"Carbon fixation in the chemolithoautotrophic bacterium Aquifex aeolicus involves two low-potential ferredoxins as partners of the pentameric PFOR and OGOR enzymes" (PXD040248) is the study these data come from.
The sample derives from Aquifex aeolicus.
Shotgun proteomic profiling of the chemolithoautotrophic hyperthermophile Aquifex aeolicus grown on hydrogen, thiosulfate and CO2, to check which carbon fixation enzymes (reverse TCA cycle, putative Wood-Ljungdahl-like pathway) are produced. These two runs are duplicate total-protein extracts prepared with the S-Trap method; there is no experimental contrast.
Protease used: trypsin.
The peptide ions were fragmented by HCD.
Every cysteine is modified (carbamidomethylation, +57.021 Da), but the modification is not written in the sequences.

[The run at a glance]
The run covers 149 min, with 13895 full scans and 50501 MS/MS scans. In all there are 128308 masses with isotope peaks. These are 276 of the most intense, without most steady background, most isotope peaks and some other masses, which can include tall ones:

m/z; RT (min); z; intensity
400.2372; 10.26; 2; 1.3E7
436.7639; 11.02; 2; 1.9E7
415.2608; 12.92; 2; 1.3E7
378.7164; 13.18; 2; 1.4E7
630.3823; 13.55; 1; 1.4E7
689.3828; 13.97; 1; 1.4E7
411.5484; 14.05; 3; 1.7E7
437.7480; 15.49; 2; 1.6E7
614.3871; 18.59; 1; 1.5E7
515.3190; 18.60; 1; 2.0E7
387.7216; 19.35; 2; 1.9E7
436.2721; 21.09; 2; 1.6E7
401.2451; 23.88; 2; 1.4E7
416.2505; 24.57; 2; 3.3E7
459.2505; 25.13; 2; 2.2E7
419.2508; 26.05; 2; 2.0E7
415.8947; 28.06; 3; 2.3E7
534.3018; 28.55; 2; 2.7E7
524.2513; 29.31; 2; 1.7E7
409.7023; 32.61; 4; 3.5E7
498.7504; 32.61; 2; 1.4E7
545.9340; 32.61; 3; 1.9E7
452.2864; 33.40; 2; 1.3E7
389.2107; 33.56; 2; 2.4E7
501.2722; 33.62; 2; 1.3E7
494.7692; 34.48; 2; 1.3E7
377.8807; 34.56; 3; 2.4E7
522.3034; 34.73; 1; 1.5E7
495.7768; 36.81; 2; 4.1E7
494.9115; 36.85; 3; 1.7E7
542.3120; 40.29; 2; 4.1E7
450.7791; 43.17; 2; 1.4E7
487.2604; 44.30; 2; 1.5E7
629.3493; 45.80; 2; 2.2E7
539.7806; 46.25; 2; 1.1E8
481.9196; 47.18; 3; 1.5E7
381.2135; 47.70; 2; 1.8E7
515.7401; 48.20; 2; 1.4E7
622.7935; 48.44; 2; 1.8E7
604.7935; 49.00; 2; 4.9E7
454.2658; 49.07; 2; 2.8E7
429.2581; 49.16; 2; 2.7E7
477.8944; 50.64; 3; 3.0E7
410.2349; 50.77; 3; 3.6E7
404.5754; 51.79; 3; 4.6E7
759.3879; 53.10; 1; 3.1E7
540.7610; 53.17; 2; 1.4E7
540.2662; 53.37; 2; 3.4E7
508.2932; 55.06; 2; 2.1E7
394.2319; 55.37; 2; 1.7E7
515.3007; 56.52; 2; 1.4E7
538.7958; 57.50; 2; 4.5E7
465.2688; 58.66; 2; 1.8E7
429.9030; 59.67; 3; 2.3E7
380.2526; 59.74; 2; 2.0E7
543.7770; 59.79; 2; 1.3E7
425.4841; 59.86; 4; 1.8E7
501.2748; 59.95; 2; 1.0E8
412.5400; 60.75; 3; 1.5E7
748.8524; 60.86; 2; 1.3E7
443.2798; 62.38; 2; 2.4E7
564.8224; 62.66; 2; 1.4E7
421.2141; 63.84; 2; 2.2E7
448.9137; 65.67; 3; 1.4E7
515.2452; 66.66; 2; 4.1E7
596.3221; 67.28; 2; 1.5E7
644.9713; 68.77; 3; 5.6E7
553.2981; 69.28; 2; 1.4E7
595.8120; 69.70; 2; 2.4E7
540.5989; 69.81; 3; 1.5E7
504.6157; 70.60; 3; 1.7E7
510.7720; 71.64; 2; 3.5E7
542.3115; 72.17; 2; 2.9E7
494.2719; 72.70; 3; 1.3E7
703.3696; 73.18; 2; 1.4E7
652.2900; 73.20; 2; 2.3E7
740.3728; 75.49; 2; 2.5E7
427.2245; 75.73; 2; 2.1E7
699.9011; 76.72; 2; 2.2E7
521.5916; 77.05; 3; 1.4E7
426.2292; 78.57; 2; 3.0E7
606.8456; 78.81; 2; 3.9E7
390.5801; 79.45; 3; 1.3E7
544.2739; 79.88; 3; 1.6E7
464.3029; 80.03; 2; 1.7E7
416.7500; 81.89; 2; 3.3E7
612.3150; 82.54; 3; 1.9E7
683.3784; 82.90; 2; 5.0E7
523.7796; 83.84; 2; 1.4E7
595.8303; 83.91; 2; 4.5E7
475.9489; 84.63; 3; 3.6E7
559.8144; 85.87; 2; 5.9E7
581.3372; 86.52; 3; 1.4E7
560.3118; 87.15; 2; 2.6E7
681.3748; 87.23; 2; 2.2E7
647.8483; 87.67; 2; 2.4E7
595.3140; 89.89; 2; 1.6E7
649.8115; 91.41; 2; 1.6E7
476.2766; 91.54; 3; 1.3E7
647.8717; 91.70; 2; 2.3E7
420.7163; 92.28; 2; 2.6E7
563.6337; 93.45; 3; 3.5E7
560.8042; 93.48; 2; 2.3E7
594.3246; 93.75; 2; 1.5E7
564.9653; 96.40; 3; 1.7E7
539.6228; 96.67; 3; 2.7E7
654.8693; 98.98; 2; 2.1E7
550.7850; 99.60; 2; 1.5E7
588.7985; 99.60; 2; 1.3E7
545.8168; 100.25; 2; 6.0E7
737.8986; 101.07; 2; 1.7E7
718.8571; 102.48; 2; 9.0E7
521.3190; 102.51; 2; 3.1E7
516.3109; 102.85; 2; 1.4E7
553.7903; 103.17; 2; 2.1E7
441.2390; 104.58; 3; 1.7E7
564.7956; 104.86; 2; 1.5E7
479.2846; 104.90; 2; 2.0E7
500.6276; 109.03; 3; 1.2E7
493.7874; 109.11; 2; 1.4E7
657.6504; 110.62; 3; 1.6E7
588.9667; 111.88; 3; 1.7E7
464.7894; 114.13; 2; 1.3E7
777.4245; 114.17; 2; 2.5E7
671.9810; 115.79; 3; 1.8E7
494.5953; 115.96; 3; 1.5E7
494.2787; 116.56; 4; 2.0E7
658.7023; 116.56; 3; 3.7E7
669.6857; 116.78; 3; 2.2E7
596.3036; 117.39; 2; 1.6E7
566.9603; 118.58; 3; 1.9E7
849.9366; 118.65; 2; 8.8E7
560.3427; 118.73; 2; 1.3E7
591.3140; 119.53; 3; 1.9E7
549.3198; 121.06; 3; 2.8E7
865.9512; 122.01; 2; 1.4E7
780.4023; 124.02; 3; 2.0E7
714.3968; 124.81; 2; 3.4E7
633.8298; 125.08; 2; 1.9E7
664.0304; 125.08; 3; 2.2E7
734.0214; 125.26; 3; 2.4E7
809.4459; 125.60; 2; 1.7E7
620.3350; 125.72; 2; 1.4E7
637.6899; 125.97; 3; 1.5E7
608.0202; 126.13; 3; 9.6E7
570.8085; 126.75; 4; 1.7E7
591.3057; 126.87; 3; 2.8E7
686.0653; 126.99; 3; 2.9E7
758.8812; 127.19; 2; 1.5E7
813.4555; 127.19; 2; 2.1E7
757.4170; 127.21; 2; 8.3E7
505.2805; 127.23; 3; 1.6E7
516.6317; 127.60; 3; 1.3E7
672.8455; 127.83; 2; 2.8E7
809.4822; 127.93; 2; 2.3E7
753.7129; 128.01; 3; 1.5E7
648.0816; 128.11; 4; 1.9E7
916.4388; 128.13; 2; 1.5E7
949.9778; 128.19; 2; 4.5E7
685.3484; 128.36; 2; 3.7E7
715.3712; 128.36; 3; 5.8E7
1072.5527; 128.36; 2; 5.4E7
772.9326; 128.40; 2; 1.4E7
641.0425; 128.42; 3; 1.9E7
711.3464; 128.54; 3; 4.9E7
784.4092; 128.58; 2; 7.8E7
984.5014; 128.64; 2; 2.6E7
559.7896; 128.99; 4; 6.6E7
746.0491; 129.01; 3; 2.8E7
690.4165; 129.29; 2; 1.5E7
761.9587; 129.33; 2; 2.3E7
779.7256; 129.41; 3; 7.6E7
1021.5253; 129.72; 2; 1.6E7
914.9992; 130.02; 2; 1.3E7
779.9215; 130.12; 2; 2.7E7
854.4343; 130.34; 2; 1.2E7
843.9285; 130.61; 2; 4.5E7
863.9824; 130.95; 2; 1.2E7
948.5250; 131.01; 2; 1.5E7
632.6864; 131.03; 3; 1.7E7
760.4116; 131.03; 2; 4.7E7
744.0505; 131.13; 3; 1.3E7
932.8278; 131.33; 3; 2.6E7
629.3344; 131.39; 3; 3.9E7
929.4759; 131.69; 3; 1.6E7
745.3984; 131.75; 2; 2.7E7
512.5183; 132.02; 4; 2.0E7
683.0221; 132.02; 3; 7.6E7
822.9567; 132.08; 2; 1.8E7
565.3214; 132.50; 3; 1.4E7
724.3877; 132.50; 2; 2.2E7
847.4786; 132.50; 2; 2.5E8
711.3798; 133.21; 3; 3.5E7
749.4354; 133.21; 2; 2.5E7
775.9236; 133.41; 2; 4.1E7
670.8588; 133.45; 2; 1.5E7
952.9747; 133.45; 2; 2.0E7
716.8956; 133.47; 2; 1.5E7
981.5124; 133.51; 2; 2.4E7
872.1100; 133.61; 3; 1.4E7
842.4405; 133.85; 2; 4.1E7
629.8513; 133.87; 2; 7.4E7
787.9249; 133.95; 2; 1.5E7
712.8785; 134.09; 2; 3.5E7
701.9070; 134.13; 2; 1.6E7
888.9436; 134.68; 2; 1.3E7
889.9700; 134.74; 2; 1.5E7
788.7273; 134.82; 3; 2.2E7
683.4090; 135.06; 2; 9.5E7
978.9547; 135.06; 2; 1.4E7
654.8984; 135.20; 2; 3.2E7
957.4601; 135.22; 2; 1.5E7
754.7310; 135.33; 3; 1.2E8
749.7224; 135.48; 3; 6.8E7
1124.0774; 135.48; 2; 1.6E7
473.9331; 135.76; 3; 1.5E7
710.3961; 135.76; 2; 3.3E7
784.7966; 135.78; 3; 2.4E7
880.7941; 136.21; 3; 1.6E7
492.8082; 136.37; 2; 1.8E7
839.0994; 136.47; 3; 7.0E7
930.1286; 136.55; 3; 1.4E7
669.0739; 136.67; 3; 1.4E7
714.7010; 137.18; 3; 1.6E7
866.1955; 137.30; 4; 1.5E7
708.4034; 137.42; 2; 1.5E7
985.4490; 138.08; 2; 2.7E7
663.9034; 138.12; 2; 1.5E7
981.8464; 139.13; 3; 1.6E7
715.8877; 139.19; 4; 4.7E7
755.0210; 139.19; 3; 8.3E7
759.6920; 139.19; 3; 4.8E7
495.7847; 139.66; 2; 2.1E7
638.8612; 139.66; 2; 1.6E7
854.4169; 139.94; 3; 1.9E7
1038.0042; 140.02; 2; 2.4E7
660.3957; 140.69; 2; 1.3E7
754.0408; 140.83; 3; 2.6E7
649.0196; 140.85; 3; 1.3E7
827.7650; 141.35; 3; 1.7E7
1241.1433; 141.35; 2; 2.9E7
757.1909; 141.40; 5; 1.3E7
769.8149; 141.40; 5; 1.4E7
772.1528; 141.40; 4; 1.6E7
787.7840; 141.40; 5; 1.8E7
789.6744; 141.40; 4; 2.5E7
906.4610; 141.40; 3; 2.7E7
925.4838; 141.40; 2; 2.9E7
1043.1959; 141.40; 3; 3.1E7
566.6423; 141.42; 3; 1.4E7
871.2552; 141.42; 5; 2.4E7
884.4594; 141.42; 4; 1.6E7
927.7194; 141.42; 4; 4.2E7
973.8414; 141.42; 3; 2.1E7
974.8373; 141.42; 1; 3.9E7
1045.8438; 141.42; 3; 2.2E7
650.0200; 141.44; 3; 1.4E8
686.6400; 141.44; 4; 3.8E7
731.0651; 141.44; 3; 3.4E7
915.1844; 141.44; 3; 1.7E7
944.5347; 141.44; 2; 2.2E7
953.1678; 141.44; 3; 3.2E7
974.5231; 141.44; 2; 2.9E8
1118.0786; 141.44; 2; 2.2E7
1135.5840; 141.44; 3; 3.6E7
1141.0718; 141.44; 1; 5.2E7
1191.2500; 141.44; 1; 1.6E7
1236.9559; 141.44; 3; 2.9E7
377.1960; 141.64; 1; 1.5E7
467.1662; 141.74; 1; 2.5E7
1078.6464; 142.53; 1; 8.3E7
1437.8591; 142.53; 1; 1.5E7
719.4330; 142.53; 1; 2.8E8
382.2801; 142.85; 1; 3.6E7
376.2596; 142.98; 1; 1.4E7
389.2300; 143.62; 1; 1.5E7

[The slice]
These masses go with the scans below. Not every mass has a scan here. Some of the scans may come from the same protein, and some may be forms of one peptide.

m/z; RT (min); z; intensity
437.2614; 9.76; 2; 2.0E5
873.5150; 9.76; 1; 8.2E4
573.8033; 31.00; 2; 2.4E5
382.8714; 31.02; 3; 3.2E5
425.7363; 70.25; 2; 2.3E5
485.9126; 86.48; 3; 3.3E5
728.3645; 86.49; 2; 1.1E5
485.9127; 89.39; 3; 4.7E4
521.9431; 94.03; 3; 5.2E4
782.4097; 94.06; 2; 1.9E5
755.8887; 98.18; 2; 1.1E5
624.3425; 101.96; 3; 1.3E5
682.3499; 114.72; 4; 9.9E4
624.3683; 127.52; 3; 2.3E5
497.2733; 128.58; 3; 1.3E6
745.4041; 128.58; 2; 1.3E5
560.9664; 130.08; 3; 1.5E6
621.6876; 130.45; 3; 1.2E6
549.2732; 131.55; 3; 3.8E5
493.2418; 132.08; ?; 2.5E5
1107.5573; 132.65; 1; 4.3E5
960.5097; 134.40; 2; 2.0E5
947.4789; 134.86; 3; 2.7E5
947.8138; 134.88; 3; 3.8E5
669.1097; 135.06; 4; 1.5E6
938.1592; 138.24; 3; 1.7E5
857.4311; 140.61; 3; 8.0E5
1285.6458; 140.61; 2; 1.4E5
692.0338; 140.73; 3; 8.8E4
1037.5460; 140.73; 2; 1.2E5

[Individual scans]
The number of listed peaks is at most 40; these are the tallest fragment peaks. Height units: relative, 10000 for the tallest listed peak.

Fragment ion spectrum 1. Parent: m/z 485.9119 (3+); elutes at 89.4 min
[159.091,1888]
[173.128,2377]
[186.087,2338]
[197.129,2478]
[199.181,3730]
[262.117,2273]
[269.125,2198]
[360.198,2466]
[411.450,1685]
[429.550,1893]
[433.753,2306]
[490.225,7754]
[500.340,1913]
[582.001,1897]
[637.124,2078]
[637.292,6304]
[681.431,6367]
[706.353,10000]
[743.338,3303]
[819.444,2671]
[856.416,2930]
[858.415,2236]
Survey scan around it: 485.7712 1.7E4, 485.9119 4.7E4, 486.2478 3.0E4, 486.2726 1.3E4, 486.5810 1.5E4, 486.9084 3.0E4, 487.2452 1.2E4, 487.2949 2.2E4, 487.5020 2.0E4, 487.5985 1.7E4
Best match: TRLDYGIFDGGNK
Chance of being right: 90%
Runners-up: none close
Source protein: CRISPR type III-associated protein domain-containing protein (aq_380, O66701)
Explained peaks:
| m/z | ion |
|---|---|
| 490.23 | y5+ |
| 637.29 | y6+ |
| 706.35 | b6+ |
| 819.44 | b7+ |

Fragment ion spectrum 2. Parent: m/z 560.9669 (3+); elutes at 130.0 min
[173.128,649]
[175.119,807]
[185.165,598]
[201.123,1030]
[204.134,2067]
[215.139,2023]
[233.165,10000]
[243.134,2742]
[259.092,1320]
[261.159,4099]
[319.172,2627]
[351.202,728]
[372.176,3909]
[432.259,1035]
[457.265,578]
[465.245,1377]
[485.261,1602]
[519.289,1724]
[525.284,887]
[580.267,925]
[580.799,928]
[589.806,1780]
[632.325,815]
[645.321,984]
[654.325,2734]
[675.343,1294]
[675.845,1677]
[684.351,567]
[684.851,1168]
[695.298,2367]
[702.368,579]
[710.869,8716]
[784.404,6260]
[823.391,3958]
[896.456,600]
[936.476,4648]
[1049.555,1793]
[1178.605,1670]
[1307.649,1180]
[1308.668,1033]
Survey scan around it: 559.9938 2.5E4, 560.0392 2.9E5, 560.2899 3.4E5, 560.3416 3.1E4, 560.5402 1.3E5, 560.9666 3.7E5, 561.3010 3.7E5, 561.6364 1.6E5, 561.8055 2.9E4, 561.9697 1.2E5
Best match: IFLEEIIKDDNFGK
Chance of being right: 99%
Runners-up: none close
Source protein: CRISPR type III-associated protein domain-containing protein (aq_380, O66701)
Explained peaks:
| m/z | ion |
|---|---|
| 204.13 | y2+ |
| 215.14 | LE-CO internal |
| 233.17 | a2+ |
| 243.13 | LE internal |
| 259.09 | EE internal |
| 261.16 | b2+ |
| 351.20 | y3+ |
| 372.18 | LEE internal |
| 465.25 | y4+ |
| 485.26 | LEEI internal |
| 525.28 | y9++ |
| 580.27 | y5+ |
| 580.80 | y10-H2O++ |
| 589.81 | y10++ |
| 632.33 | b5+ |
| 645.32 | y11-H2O++ |
| 654.33 | y11++ |
| 695.30 | y6+ |
| 710.87 | y12++ |
| 784.40 | y13++ |
| 823.39 | y7+ |
| 936.48 | y8+ |
| 1049.56 | y9+ |
| 1178.61 | y10+ |
| 1307.65 | y11+ |

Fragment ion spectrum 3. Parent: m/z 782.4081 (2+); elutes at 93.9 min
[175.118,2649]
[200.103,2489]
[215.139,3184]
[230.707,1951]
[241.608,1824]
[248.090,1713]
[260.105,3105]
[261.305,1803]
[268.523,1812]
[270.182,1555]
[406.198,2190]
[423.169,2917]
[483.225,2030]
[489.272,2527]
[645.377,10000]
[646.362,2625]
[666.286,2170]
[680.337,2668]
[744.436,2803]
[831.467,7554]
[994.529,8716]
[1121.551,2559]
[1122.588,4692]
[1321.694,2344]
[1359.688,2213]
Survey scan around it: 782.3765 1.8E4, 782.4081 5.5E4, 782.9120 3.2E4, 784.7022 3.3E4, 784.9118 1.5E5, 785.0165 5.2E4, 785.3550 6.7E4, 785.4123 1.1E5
Best match: ELAQQYSVGVLNSR
Chance of being right: 99%
Runners-up: none close
Source protein: CobQ/CobB/MinD/ParA nucleotide binding domain-containing protein (aq_aa35, O66424)
Explained peaks:
| m/z | ion |
|---|---|
| 175.12 | y1+ |
| 200.10 | AQ internal |
| 215.14 | a2+ |
| 270.18 | GVL internal |
| 489.27 | y4+ |
| 744.44 | y7+ |
| 831.47 | y8+ |
| 994.53 | y9+ |
| 1122.59 | y10+ |
| 1321.69 | y12+ |

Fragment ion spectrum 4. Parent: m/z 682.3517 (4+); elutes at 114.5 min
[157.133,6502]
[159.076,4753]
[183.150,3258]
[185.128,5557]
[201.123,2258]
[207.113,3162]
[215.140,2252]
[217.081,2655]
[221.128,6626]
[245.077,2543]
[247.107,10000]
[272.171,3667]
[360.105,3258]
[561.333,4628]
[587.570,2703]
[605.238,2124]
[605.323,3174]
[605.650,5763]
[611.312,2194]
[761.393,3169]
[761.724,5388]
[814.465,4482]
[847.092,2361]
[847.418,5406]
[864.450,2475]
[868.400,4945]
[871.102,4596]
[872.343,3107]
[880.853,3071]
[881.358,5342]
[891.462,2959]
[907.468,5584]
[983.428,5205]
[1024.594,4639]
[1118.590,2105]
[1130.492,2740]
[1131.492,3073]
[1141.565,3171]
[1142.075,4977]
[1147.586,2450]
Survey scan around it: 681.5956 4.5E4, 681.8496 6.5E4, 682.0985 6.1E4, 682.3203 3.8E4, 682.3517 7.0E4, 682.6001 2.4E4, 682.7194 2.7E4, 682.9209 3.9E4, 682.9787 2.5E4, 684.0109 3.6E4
Best match: no reliable match

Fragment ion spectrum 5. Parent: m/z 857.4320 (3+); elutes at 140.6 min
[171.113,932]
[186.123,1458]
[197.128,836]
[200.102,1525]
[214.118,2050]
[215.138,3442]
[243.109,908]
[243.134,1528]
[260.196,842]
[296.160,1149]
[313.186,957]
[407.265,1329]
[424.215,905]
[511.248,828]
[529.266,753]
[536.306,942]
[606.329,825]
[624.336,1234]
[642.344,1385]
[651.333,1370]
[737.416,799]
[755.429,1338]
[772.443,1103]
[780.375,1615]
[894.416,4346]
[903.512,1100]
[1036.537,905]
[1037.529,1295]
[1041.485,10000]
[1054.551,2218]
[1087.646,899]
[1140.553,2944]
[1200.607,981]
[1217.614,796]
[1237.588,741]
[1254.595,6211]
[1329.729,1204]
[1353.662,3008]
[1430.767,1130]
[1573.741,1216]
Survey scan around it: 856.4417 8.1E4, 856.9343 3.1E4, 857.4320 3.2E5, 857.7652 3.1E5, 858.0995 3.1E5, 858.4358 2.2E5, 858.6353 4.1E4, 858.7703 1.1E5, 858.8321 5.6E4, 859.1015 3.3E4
Best match: EIAQSLLNQGYVNVFNEDEFLK
Chance of being right: 99%
Runners-up: none close
Source protein: CRISPR type III-associated protein domain-containing protein (aq_380, O66701)
Explained peaks:
| m/z | ion |
|---|---|
| 186.12 | VN-CO internal |
| 200.10 | AQ internal |
| 214.12 | VN internal |
| 215.14 | a2+ |
| 243.11 | NQ internal |
| 243.13 | b2+ |
| 260.20 | y2+ |
| 296.16 | b3-H2O+ |
| 313.19 | IAQ internal |
| 407.27 | y3+ |
| 424.22 | b4-H2O+ |
| 511.25 | b5-H2O+ |
| 529.27 | b5+ |
| 536.31 | y4+ |
| 624.34 | b6-H2O+ |
| 642.34 | b6+ |
| 651.33 | y5+ |
| 737.42 | b7-H2O+ |
| 755.43 | b7+ |
| 780.38 | y6+ |
| 894.42 | y7+ |
| 1036.54 | b10-H2O+ |
| 1037.53 | b10-NH3+ |
| 1041.49 | y8+ |
| 1054.55 | b10+ |
| 1140.55 | y9+ |
| 1217.61 | b11+ |
| 1254.60 | y10+ |
| 1353.66 | y11+ |
| 1573.74 | y13+ |

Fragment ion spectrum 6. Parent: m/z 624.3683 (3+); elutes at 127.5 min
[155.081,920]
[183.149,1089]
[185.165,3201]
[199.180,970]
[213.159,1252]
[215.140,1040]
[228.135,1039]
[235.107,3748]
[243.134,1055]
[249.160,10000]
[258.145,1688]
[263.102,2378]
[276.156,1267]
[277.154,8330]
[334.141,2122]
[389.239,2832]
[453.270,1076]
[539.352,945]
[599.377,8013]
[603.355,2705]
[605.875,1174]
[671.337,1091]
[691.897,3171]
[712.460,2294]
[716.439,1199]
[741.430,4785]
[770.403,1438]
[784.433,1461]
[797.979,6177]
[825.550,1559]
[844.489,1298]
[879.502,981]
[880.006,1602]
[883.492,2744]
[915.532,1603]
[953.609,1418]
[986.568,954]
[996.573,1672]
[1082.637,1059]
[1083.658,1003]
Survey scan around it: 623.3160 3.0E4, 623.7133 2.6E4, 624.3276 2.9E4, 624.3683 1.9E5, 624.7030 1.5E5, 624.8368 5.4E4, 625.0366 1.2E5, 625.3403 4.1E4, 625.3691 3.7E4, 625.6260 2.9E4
Best match: IYLVGDKEQIIPILEK
Chance of being right: 99%
Runners-up: none close
Source protein: Phosphate acyltransferase (plsX, O67186)
Explained peaks:
| m/z | ion |
|---|---|
| 185.17 | LV-CO internal |
| 213.16 | LV internal |
| 215.14 | LE-CO internal |
| 243.13 | LE internal |
| 249.16 | a2+ |
| 258.15 | y2-H2O+ |
| 276.16 | y2+ |
| 277.15 | b2+ |
| 389.24 | y3+ |
| 453.27 | PILE internal |
| 599.38 | y5+ |
| 605.88 | y10++ |
| 691.90 | y12++ |
| 712.46 | y6+ |
| 741.43 | y13++ |
| 797.98 | y14++ |
| 825.55 | y7+ |
| 879.50 | y15++ |
| 880.01 | y15++ M+1 |
| 953.61 | y8+ |
| 1082.64 | y9+ |

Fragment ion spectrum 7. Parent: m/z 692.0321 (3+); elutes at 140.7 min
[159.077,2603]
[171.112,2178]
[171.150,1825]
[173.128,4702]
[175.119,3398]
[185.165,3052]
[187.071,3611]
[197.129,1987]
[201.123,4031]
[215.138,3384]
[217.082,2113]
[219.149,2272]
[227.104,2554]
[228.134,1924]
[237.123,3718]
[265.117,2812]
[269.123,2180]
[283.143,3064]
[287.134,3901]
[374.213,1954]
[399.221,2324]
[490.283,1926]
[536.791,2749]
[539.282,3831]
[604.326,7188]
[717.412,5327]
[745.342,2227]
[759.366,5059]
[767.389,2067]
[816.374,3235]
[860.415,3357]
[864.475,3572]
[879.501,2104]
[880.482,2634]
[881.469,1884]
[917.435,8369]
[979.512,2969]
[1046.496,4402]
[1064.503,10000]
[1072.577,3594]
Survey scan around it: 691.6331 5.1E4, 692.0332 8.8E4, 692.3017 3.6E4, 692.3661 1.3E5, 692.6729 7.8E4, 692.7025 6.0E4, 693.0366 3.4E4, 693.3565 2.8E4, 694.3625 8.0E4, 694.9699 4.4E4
Best match: ANTIVVGELIFGTGYFSTGK
Chance of being right: 90%
Runners-up: none close
Source protein: CRISPR type III-associated protein domain-containing protein (aq_380, O66701)
Explained peaks:
| m/z | ion |
|---|---|
| 269.12 | b3-H2O+ |
| 287.13 | b3+ |
| 399.22 | VGEL internal |
| 539.28 | y5+ |
| 759.37 | y7+ |
| 767.39 | b8-NH3+ |
| 860.42 | y8+ |
| 880.48 | b9-NH3+ |
| 917.44 | y9+ |
| 1046.50 | y10-H2O+ |
| 1064.50 | y10+ |

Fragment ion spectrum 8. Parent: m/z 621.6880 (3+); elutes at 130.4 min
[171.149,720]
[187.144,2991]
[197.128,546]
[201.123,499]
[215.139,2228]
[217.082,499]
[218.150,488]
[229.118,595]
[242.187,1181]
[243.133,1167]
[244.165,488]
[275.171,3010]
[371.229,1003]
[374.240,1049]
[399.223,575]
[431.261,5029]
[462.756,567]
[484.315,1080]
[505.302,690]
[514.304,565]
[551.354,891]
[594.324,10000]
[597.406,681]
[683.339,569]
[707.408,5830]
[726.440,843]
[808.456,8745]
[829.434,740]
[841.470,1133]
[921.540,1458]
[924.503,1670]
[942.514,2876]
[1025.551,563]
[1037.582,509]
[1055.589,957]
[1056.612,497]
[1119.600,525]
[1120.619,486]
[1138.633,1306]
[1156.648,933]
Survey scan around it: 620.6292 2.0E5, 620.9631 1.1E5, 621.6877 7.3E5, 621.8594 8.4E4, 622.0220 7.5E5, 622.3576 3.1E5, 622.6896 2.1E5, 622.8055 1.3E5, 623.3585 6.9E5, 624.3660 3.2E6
Best match: LKELLEDTLTLYGVGAK
Chance of being right: 99%
Runners-up: none close
Source protein: CRISPR type III-associated protein domain-containing protein (aq_380, O66701)
Explained peaks:
| m/z | ion |
|---|---|
| 187.14 | TL-CO internal |
| 197.13 | TL-H2O internal |
| 201.12 | y2-NH3+ |
| 215.14 | TL internal |
| 217.08 | DT internal |
| 218.15 | y2+ |
| 242.19 | b2+ |
| 243.13 | EL internal |
| 275.17 | y3+ |
| 371.23 | b3+ |
| 374.24 | y4+ |
| 431.26 | y5+ |
| 462.76 | b8-H2O++ |
| 484.32 | b4+ |
| 594.32 | y6+ |
| 707.41 | y7+ |
| 726.44 | b6+ |
| 808.46 | y8+ |
| 841.47 | b7+ |
| 921.54 | y9+ |
| 924.50 | b8-H2O+ |
| 942.51 | b8+ |
| 1037.58 | b9-H2O+ |
| 1055.59 | b9+ |
| 1119.60 | y11-H2O+ |
| 1138.63 | b10-H2O+ |
| 1156.65 | b10+ |

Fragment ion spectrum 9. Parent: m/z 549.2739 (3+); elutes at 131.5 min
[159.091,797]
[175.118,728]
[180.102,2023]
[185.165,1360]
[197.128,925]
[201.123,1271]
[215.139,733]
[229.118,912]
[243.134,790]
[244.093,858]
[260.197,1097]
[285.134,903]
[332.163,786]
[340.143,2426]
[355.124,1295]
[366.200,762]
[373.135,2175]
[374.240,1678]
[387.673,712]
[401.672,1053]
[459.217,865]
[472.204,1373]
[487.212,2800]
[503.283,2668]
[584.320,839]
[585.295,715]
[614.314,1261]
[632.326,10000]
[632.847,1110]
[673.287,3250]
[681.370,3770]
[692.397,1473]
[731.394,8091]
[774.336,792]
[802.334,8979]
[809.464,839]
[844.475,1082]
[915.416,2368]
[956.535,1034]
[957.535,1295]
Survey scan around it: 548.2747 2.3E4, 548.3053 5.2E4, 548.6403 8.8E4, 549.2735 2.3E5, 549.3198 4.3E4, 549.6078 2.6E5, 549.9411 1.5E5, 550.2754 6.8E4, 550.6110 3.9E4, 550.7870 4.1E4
Best match: MAHFWEIVEENIK
Chance of being right: 99%
Runners-up: none close
Source protein: CRISPR type III-associated protein domain-containing protein (aq_380, O66701)
Explained peaks:
| m/z | ion |
|---|---|
| 159.09 | imm. W |
| 201.12 | VE-CO internal |
| 215.14 | EI-CO internal |
| 229.12 | VE internal |
| 243.13 | EI internal |
| 244.09 | EN internal |
| 260.20 | y2+ |
| 285.13 | HF internal |
| 340.14 | b3+ |
| 355.12 | EEN-H2O internal |
| 366.20 | y6++ |
| 373.14 | EEN internal |
| 374.24 | y3+ |
| 401.67 | b6++ |
| 459.22 | a4+ |
| 472.20 | VEEN internal |
| 487.21 | b4+ |
| 503.28 | y4+ |
| 614.31 | y5-H2O+ |
| 632.33 | y5+ |
| 673.29 | b5+ |
| 731.39 | y6+ |
| 774.34 | a6+ |
| 802.33 | b6+ |
| 844.48 | y7+ |
| 915.42 | b7+ |
Probable co-eluting peptide: IM[+15.9949]ALELFKPFVYR, charge 3, m/z 548.31; its peaks: y1+ 175.12, b3+ 332.16, y4+ 584.32, y5+ 681.37, y6+ 809.46, y7+ 956.54

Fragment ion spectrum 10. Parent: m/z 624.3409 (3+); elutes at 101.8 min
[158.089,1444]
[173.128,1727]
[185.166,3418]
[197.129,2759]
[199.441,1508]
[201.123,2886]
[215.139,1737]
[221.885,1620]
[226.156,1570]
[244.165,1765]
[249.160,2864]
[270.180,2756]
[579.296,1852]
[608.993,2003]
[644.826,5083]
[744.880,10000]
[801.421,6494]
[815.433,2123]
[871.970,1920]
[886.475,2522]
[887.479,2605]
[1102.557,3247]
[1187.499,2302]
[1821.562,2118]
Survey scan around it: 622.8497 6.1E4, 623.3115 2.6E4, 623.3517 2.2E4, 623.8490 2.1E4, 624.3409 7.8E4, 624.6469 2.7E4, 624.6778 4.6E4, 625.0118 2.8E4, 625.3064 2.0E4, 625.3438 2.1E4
Best match: VGILSIGEEEGKGNELVK
Chance of being right: 80%
Runners-up: VGLLSIGEEEGKGNELVK (prob. 10%)
Mass alone cannot separate the I and L versions.
Source protein: Phosphate acyltransferase (plsX, O67186)
Explained peaks (best match):
| m/z | ion |
|---|---|
| 173.13 | LS-CO internal |
| 201.12 | LS internal |
| 270.18 | b3+ |
| 644.83 | y12++ |
| 744.88 | y14++ |
| 801.42 | y15++ |
| 886.48 | y17++ |

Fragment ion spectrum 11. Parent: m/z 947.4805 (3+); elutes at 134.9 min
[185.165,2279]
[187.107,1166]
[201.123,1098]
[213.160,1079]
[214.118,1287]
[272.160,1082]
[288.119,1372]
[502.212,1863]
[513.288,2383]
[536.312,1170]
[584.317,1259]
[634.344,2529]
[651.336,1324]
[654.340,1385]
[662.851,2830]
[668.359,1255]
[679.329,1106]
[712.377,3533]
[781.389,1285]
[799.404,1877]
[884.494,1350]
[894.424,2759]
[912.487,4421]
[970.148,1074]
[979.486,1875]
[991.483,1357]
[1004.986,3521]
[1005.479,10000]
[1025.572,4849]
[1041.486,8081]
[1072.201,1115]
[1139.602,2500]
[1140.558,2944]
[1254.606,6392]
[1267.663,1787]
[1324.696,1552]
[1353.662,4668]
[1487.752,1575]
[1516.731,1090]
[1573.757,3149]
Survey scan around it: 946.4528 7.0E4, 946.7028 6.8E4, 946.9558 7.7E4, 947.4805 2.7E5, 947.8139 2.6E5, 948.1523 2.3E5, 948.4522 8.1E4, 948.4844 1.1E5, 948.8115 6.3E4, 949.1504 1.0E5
Relative to scan 5, this peptide measures about 270.15 Da heavier. Shared peaks include scan 5's y4+, y5+, y7+, y8+, y9+, y10+, y11+ and y13+. Shifted by that mass: scan 5's b2+ to 513.29 (b4+ here), b5+ to 799.40 (b7+ here), b6+ to 912.49 (b8+ here), b7+ to 1025.57 (b9+ here), b10+ to 1324.70 (b12+ here).
Best match: NREIAQSLLNQGYVNVFNEDEFLK
Chance of being right: 99%
Runners-up: none close
Source protein: CRISPR type III-associated protein domain-containing protein (aq_380, O66701)
Explained peaks:
| m/z | ion |
|---|---|
| 201.12 | SL internal |
| 214.12 | VN internal |
| 513.29 | b4+ |
| 536.31 | y4+ |
| 584.32 | b5+ |
| 634.34 | b11++ |
| 651.34 | y5+ |
| 654.34 | b12-NH3++ |
| 662.85 | b12++ |
| 712.38 | b6+ |
| 781.39 | b7-H2O+ |
| 799.40 | b7+ |
| 884.49 | a8+ |
| 894.42 | y7+ |
| 912.49 | b8+ |
| 1025.57 | b9+ |
| 1041.49 | y8+ |
| 1139.60 | b10+ |
| 1140.56 | y9+ |
| 1254.61 | y10+ |
| 1267.66 | b11+ |
| 1324.70 | b12+ |
| 1353.66 | y11+ |
| 1487.75 | b13+ |
| 1516.73 | y12+ |
| 1573.76 | y13+ |

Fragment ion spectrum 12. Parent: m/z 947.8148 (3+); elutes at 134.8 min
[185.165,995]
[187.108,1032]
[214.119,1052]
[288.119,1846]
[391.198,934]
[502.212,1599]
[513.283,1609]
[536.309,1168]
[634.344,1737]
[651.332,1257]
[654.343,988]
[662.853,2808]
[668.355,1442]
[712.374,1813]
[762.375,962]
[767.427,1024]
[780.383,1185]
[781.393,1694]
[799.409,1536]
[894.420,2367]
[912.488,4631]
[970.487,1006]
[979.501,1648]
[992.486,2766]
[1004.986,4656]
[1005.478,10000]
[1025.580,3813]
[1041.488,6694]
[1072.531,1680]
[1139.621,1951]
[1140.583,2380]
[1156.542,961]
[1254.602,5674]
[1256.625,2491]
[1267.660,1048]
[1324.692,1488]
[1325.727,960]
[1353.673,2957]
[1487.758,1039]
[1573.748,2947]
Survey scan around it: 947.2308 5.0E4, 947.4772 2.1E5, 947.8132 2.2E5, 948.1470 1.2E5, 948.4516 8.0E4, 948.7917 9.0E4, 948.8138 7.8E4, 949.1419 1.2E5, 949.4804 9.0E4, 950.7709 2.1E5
Best match: NREIAQSLLNQGYVNVFNEDEFLK isolated at M+1
Chance of being right: 99%
Runners-up: none close
Source protein: CRISPR type III-associated protein domain-containing protein (aq_380, O66701)
Explained peaks:
| m/z | ion |
|---|---|
| 214.12 | VN internal |
| 391.20 | b7-H2O++ |
| 513.28 | b4+ |
| 536.31 | y4+ |
| 634.34 | b11++ |
| 651.33 | y5+ |
| 654.34 | b12-NH3++ |
| 662.85 | b12++ |
| 712.37 | b6+ |
| 762.38 | y6-H2O+ |
| 780.38 | y6+ |
| 781.39 | b7-H2O+ |
| 799.41 | b7+ |
| 894.42 | y7+ |
| 912.49 | b8+ |
| 1025.58 | b9+ |
| 1041.49 | y8+ |
| 1139.62 | b10+ |
| 1254.60 | y10+ |
| 1267.66 | b11+ |
| 1324.69 | b12+ |
| 1353.67 | y11+ |
| 1487.76 | b13+ |
| 1573.75 | y13+ |

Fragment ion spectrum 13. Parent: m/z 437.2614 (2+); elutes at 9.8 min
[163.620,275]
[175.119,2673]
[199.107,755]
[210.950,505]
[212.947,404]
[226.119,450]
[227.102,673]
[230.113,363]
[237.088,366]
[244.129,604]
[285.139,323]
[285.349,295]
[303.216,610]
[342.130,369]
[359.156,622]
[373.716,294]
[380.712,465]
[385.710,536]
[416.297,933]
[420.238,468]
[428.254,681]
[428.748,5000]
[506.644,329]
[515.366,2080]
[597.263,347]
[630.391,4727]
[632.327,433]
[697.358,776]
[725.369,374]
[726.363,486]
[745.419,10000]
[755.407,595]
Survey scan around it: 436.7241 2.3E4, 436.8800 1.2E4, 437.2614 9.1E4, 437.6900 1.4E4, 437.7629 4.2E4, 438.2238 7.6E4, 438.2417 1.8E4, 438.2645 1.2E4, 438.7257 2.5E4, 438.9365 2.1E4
Best match: KDDVIKR
Chance of being right: 99%
Runners-up: none close
Source protein: CRISPR type III-associated protein domain-containing protein (aq_380, O66701)
Explained peaks:
| m/z | ion |
|---|---|
| 175.12 | y1+ |
| 226.12 | b2-H2O+ |
| 227.10 | b2-NH3+ |
| 244.13 | b2+ |
| 303.22 | y2+ |
| 342.13 | b3-NH3+ |
| 359.16 | b3+ |
| 416.30 | y3+ |
| 428.25 | parent-H2O++ |
| 428.75 | parent-NH3++ |
| 515.37 | y4+ |
| 630.39 | y5+ |
| 745.42 | y6+ |

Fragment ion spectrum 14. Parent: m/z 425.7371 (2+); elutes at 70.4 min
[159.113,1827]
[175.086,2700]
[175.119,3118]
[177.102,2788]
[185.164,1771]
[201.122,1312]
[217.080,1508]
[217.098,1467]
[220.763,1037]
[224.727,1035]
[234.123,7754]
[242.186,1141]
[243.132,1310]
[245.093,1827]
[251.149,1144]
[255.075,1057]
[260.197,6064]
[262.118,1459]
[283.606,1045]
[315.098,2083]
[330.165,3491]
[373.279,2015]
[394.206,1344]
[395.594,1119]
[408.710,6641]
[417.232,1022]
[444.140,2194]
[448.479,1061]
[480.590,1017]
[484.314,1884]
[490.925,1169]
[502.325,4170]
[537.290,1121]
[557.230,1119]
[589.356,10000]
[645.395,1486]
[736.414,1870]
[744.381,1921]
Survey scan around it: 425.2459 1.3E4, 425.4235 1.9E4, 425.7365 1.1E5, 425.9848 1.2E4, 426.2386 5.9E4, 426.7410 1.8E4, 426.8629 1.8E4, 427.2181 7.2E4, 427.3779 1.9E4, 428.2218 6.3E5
Best match: NFSEILK
Chance of being right: 99%
Runners-up: none close
Source protein: CRISPR type III-associated protein domain-containing protein (aq_380, O66701)
Explained peaks:
| m/z | ion |
|---|---|
| 217.08 | SE internal |
| 234.12 | a2+ |
| 242.19 | y2-H2O+ |
| 243.13 | EI internal |
| 245.09 | b2-NH3+ |
| 260.20 | y2+ |
| 262.12 | b2+ |
| 330.17 | SEI internal |
| 373.28 | y3+ |
| 417.23 | parent-NH3++ |
| 484.31 | y4-H2O+ |
| 502.33 | y4+ |
| 589.36 | y5+ |
| 736.41 | y6+ |

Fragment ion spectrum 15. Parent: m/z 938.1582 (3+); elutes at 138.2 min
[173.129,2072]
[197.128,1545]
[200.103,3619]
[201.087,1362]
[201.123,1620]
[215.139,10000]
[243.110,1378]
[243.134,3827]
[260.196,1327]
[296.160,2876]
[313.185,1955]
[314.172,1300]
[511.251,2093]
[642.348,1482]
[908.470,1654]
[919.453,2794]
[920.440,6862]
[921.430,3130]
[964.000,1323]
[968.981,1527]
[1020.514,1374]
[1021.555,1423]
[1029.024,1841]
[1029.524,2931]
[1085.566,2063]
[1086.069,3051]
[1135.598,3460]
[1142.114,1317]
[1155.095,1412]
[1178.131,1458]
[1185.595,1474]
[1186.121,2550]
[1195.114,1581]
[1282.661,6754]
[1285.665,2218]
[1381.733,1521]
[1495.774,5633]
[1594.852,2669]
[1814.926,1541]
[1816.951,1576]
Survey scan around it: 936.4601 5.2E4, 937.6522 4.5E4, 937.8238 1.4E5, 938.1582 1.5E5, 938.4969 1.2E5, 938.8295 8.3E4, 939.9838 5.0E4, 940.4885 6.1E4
Best match: EIAQSLLNQGYVNVFNEDEFLKLK isolated at M+1
Chance of being right: 98%
Runners-up: none close
Source protein: CRISPR type III-associated protein domain-containing protein (aq_380, O66701)
Explained peaks:
| m/z | ion |
|---|---|
| 173.13 | SL-CO internal |
| 200.10 | AQ internal |
| 201.12 | SL internal |
| 215.14 | a2+ |
| 243.11 | NQ internal |
| 243.13 | b2+ |
| 260.20 | y2+ |
| 296.16 | b3-H2O+ |
| 313.19 | IAQ internal |
| 314.17 | b3+ |
| 511.25 | b5-H2O+ |
| 642.35 | b6+ |
| 1020.51 | y17-NH3++ |
| 1021.56 | y8+ |
| 1029.02 | y17++ |
| 1029.52 | y17++ M+1 |
| 1085.57 | y18++ |
| 1086.07 | y18++ M+1 |
| 1135.60 | y9+ |
| 1142.11 | y19++ |
| 1282.66 | y10+ |
| 1381.73 | y11+ |
| 1495.77 | y12+ |
| 1594.85 | y13+ |
| 1814.93 | y15+ |

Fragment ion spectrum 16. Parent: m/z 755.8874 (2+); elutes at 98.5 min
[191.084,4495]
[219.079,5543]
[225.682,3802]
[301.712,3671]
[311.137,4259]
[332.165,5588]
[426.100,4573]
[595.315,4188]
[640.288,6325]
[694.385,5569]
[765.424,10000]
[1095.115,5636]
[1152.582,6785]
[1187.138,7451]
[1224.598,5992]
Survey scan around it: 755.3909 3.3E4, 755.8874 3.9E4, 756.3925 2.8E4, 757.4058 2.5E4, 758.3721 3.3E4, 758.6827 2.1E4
Best match: STVACNLAVGYSLR
Chance of being right: 90%
Runners-up: none close
Source protein: CobQ/CobB/MinD/ParA nucleotide binding domain-containing protein (aq_aa35, O66424)
Explained peaks:
| m/z | ion |
|---|---|
| 595.32 | y5+ |
| 694.39 | y6+ |
| 765.42 | y7+ |
| 1152.58 | y10+ |

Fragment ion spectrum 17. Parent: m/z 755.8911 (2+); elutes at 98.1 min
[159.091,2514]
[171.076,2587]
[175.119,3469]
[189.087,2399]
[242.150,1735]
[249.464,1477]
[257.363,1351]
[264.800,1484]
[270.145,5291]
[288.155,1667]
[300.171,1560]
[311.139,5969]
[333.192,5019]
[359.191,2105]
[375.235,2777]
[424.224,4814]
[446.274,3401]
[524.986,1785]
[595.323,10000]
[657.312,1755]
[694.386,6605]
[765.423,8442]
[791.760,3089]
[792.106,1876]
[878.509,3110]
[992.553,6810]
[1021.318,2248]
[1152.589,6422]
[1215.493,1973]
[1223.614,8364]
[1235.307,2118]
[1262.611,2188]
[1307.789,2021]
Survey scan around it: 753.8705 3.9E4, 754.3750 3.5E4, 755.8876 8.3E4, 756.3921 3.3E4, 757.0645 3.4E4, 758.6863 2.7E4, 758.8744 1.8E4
The same precursor as scan 16 and at about the same time. The peaks in common include scan 16's y5+, y6+, y7+ and y10+.
Best match: STVACNLAVGYSLR
Chance of being right: 99%
Runners-up: none close
Source protein: CobQ/CobB/MinD/ParA nucleotide binding domain-containing protein (aq_aa35, O66424)
Explained peaks:
| m/z | ion |
|---|---|
| 171.08 | b2-H2O+ |
| 175.12 | y1+ |
| 189.09 | b2+ |
| 270.15 | b3-H2O+ |
| 288.16 | b3+ |
| 359.19 | b4+ |
| 375.24 | y3+ |
| 595.32 | y5+ |
| 694.39 | y6+ |
| 765.42 | y7+ |
| 878.51 | y8+ |
| 992.55 | y9+ |
| 1152.59 | y10+ |
| 1223.61 | y11+ |

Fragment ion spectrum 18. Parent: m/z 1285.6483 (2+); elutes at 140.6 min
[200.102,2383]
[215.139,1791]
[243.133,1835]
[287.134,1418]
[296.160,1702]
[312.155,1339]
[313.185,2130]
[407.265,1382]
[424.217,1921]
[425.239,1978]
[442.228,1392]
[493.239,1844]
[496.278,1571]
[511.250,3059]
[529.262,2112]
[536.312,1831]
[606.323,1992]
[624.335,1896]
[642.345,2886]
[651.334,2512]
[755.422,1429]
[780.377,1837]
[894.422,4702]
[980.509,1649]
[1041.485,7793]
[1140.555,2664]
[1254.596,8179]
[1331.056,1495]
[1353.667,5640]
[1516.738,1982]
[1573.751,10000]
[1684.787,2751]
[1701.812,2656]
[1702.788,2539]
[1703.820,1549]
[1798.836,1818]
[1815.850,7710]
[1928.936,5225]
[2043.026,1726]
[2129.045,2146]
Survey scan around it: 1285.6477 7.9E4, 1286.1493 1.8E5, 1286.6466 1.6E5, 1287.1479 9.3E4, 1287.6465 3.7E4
Same neutral mass as scan 5, at another charge and at about the same time. Recurring here: scan 5's y5+, y6+, y7+, y8+, y9+, y10+, y11+ and y13+.
Best match: EIAQSLLNQGYVNVFNEDEFLK
Chance of being right: 99%
Runners-up: none close
Source protein: CRISPR type III-associated protein domain-containing protein (aq_380, O66701)
Explained peaks:
| m/z | ion |
|---|---|
| 200.10 | AQ internal |
| 215.14 | a2+ |
| 243.13 | b2+ |
| 287.13 | AQS internal |
| 296.16 | b3-H2O+ |
| 313.19 | IAQ internal |
| 407.27 | y3+ |
| 424.22 | b4-H2O+ |
| 442.23 | b4+ |
| 511.25 | b5-H2O+ |
| 529.26 | b5+ |
| 536.31 | y4+ |
| 624.34 | b6-H2O+ |
| 642.35 | b6+ |
| 651.33 | y5+ |
| 755.42 | b7+ |
| 780.38 | y6+ |
| 894.42 | y7+ |
| 980.51 | b9-NH3+ |
| 1041.49 | y8+ |
| 1140.56 | y9+ |
| 1254.60 | y10+ |
| 1353.67 | y11+ |
| 1516.74 | y12+ |
| 1573.75 | y13+ |
| 1684.79 | y14-NH3+ |
| 1701.81 | y14+ |
| 1798.84 | y15-NH3+ |
| 1815.85 | y15+ |
| 1928.94 | y16+ |
| 2129.05 | y18+ |

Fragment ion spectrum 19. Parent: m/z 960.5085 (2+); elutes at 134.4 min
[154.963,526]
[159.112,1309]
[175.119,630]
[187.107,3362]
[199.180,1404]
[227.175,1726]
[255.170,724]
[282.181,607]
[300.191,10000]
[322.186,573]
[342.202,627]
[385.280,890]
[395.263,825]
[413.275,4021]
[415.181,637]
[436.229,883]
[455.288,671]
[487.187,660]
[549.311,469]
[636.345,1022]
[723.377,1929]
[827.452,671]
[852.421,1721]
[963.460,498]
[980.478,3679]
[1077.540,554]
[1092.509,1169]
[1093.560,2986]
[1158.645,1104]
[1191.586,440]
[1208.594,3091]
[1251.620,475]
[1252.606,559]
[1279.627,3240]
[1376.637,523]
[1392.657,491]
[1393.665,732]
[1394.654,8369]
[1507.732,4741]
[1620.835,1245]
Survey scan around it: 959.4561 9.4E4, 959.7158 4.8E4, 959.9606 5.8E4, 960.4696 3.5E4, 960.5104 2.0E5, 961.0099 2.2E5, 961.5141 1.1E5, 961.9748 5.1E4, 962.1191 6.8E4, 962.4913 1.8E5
Best match: SVLLIDADIQESSLNFR
Chance of being right: 99%
Runners-up: none close
Source protein: CobQ/CobB/MinD/ParA nucleotide binding domain-containing protein (aq_aa35, O66424)
Explained peaks:
| m/z | ion |
|---|---|
| 159.11 | a2+ |
| 175.12 | y1+ |
| 187.11 | b2+ |
| 199.18 | LL-CO internal |
| 227.18 | LL internal |
| 282.18 | b3-H2O+ |
| 300.19 | b3+ |
| 322.19 | y2+ |
| 342.20 | LID internal |
| 385.28 | a4+ |
| 395.26 | b4-H2O+ |
| 413.28 | b4+ |
| 415.18 | IDAD internal |
| 436.23 | y3+ |
| 455.29 | LLID internal |
| 549.31 | y4+ |
| 636.35 | y5+ |
| 723.38 | y6+ |
| 827.45 | b8+ |
| 852.42 | y7+ |
| 963.46 | y8-NH3+ |
| 980.48 | y8+ |
| 1093.56 | y9+ |
| 1208.59 | y10+ |
| 1279.63 | y11+ |
| 1376.64 | y12-H2O+ |
| 1394.65 | y12+ |
| 1507.73 | y13+ |

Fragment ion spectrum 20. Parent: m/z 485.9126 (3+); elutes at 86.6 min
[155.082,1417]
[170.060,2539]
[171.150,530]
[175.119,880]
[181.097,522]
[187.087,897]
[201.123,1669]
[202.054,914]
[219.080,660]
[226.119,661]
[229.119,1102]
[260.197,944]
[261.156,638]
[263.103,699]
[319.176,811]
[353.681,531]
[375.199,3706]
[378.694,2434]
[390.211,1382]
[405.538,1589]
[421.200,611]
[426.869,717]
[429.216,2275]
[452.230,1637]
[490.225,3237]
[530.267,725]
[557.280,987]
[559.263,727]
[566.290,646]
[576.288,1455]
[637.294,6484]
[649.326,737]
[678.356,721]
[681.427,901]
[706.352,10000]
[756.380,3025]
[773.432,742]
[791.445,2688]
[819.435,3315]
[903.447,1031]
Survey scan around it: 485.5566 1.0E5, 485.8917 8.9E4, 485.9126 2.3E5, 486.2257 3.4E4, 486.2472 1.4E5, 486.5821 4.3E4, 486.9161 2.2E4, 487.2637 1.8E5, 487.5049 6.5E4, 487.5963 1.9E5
The same precursor as scan 1, but 3 min earlier. The peaks in common include scan 1's b6+, b7+, y5+ and y6+.
Best match: TRLDYGIFDGGNK
Chance of being right: 99%
Runners-up: none close
Source protein: CRISPR type III-associated protein domain-containing protein (aq_380, O66701)
Explained peaks:
| m/z | ion |
|---|---|
| 201.12 | LD-CO internal |
| 229.12 | LD internal |
| 261.16 | y2+ |
| 263.10 | FD internal |
| 353.68 | b6++ |
| 375.20 | y4+ |
| 452.23 | y12+++ |
| 490.23 | y5+ |
| 637.29 | y6+ |
| 649.33 | b5+ |
| 678.36 | a6+ |
| 706.35 | b6+ |
| 791.45 | a7+ |
| 819.44 | b7+ |

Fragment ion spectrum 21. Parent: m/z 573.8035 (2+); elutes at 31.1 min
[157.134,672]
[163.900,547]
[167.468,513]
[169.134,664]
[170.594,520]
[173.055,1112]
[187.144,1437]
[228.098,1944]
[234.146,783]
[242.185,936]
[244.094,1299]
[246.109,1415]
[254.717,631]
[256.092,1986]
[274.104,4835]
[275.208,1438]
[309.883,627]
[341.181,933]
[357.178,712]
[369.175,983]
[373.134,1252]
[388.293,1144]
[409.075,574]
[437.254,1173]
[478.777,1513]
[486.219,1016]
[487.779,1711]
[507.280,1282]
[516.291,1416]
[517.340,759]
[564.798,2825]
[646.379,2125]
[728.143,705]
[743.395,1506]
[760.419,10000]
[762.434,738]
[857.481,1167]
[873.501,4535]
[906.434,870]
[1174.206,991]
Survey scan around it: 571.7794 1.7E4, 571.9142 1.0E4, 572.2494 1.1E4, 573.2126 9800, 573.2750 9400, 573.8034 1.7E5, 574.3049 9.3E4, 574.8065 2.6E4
Best match: DGTINEELKK
Chance of being right: 99%
Runners-up: none close
Source protein: CRISPR type III-associated protein domain-containing protein (aq_380, O66701)
Explained peaks:
| m/z | ion |
|---|---|
| 173.06 | b2+ |
| 242.19 | LK internal |
| 244.09 | NE internal |
| 246.11 | a3+ |
| 256.09 | b3-H2O+ |
| 274.10 | b3+ |
| 275.21 | y2+ |
| 357.18 | INE internal |
| 369.18 | b4-H2O+ |
| 373.13 | NEE internal |
| 388.29 | y3+ |
| 437.25 | y7++ |
| 478.78 | y8-H2O++ |
| 486.22 | INEE internal |
| 487.78 | y8++ |
| 507.28 | y9-H2O++ |
| 516.29 | y9++ |
| 517.34 | y4+ |
| 564.80 | parent-H2O++ |
| 646.38 | y5+ |
| 743.40 | y6-NH3+ |
| 760.42 | y6+ |
| 873.50 | y7+ |

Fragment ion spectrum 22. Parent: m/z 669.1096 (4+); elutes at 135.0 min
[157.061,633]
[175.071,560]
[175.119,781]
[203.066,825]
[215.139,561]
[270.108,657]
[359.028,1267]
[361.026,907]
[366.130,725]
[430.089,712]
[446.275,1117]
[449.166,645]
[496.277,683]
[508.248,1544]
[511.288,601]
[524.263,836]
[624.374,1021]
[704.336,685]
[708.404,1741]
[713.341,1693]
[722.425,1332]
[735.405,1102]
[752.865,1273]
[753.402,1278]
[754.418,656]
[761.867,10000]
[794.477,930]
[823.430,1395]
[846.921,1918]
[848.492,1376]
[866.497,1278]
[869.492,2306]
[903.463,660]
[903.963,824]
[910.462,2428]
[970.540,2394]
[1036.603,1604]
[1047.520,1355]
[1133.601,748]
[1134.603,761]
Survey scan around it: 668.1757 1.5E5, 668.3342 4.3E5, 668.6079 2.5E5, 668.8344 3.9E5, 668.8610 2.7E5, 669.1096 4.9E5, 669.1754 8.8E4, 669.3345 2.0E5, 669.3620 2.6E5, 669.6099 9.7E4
Best match: no peptide assigned
Some peaks fit a peptide that may have been co-isolated: SDYTFYLWIK, charge 2, m/z 668.34; its peaks: b2+ 203.07, b3+ 366.13, y3+ 446.28, y5+ 722.43, y6+ 869.49, y7+ 970.54, y8+ 1133.60

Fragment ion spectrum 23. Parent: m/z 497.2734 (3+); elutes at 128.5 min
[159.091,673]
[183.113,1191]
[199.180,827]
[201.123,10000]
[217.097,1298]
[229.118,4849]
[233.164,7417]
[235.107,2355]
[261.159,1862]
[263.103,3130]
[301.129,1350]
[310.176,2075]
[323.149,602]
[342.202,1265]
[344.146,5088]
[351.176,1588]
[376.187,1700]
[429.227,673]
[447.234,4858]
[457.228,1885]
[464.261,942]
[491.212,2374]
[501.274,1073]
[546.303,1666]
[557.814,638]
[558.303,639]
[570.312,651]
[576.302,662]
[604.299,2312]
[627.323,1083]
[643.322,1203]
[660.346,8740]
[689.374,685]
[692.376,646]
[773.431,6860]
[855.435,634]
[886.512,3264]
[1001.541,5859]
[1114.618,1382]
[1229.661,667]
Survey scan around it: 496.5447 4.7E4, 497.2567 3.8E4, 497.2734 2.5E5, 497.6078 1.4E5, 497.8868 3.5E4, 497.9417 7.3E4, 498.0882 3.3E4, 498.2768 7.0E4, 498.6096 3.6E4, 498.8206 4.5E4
Best match: IFDLDLINVHYK
Chance of being right: 99%
Runners-up: none close
Source protein: CRISPR type III-associated protein domain-containing protein (aq_380, O66701)
Explained peaks:
| m/z | ion |
|---|---|
| 201.12 | DL-CO internal |
| 229.12 | DL internal |
| 233.16 | a2+ |
| 235.11 | FD-CO internal |
| 261.16 | b2+ |
| 263.10 | FD internal |
| 301.13 | HY internal |
| 310.18 | y2+ |
| 342.20 | LDL internal |
| 344.15 | DLD internal |
| 351.18 | NVH internal |
| 376.19 | b3+ |
| 429.23 | y3-H2O+ |
| 447.23 | y3+ |
| 457.23 | DLDL internal |
| 464.26 | INVH internal |
| 491.21 | FDLD internal |
| 501.27 | y8++ |
| 546.30 | y4+ |
| 557.81 | y9++ |
| 576.30 | a5+ |
| 604.30 | b5+ |
| 643.32 | y5-NH3+ |
| 660.35 | y5+ |
| 773.43 | y6+ |
| 886.51 | y7+ |
| 1001.54 | y8+ |
| 1114.62 | y9+ |
| 1229.66 | y10+ |

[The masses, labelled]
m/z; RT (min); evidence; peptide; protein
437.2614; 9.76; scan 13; KDDVIKR; CRISPR type III-associated protein domain-containing protein (O66701)
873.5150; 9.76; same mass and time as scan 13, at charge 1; KDDVIKR; CRISPR type III-associated protein domain-containing protein (O66701)
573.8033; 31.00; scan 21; DGTINEELKK; CRISPR type III-associated protein domain-containing protein (O66701)
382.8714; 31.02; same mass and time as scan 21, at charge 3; DGTINEELKK; CRISPR type III-associated protein domain-containing protein (O66701)
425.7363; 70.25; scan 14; NFSEILK; CRISPR type III-associated protein domain-containing protein (O66701)
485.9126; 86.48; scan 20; TRLDYGIFDGGNK; CRISPR type III-associated protein domain-containing protein (O66701)
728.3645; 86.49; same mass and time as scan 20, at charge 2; TRLDYGIFDGGNK; CRISPR type III-associated protein domain-containing protein (O66701)
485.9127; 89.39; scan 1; TRLDYGIFDGGNK; CRISPR type III-associated protein domain-containing protein (O66701)
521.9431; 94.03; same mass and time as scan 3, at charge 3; ELAQQYSVGVLNSR; CobQ/CobB/MinD/ParA nucleotide binding domain-containing protein (O66424)
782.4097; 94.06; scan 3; ELAQQYSVGVLNSR; CobQ/CobB/MinD/ParA nucleotide binding domain-containing protein (O66424)
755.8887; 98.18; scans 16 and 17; STVACNLAVGYSLR; CobQ/CobB/MinD/ParA nucleotide binding domain-containing protein (O66424)
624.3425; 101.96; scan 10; VGILSIGEEEGKGNELVK (I or L uncertain); plsX
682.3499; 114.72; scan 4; unknown; -
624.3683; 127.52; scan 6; IYLVGDKEQIIPILEK; plsX
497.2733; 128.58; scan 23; IFDLDLINVHYK; CRISPR type III-associated protein domain-containing protein (O66701)
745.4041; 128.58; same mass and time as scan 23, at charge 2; IFDLDLINVHYK; CRISPR type III-associated protein domain-containing protein (O66701)
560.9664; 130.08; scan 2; IFLEEIIKDDNFGK; CRISPR type III-associated protein domain-containing protein (O66701)
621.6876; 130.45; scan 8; LKELLEDTLTLYGVGAK; CRISPR type III-associated protein domain-containing protein (O66701)
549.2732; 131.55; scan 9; MAHFWEIVEENIK; CRISPR type III-associated protein domain-containing protein (O66701)
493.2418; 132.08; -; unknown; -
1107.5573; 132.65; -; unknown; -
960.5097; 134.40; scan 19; SVLLIDADIQESSLNFR; CobQ/CobB/MinD/ParA nucleotide binding domain-containing protein (O66424)
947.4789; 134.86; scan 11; NREIAQSLLNQGYVNVFNEDEFLK; CRISPR type III-associated protein domain-containing protein (O66701)
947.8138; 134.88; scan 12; NREIAQSLLNQGYVNVFNEDEFLK isolated at M+1; CRISPR type III-associated protein domain-containing protein (O66701)
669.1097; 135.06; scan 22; unknown; -
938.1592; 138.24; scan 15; EIAQSLLNQGYVNVFNEDEFLKLK isolated at M+1; CRISPR type III-associated protein domain-containing protein (O66701)
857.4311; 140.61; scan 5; EIAQSLLNQGYVNVFNEDEFLK; CRISPR type III-associated protein domain-containing protein (O66701)
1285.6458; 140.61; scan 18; EIAQSLLNQGYVNVFNEDEFLK; CRISPR type III-associated protein domain-containing protein (O66701)
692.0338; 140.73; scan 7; ANTIVVGELIFGTGYFSTGK; CRISPR type III-associated protein domain-containing protein (O66701)
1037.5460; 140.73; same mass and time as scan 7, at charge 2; ANTIVVGELIFGTGYFSTGK; CRISPR type III-associated protein domain-containing protein (O66701)

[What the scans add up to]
- Scans 1, 2, 5, 7, 8, 9, 11, 12, 13, 14, 15, 18, 20, 21 and 23: 12 peptides of CRISPR type III-associated protein domain-containing protein (aq_380, O66701). These scans cover residues 2-21, 84-107, 114-120, 123-148, 189-201, 208-214, 265-276 and 344-373 of its 373 residues.
- Scans 3, 16, 17 and 19: 3 peptides of CobQ/CobB/MinD/ParA nucleotide binding domain-containing protein (aq_aa35, O66424). These scans cover residues 16-29, 32-48 and 157-170 of its 213 residues.
- Scans 6 and 10: 2 peptides of Phosphate acyltransferase (plsX, O67186). These scans cover residues 33-48 and 175-192 of its 337 residues.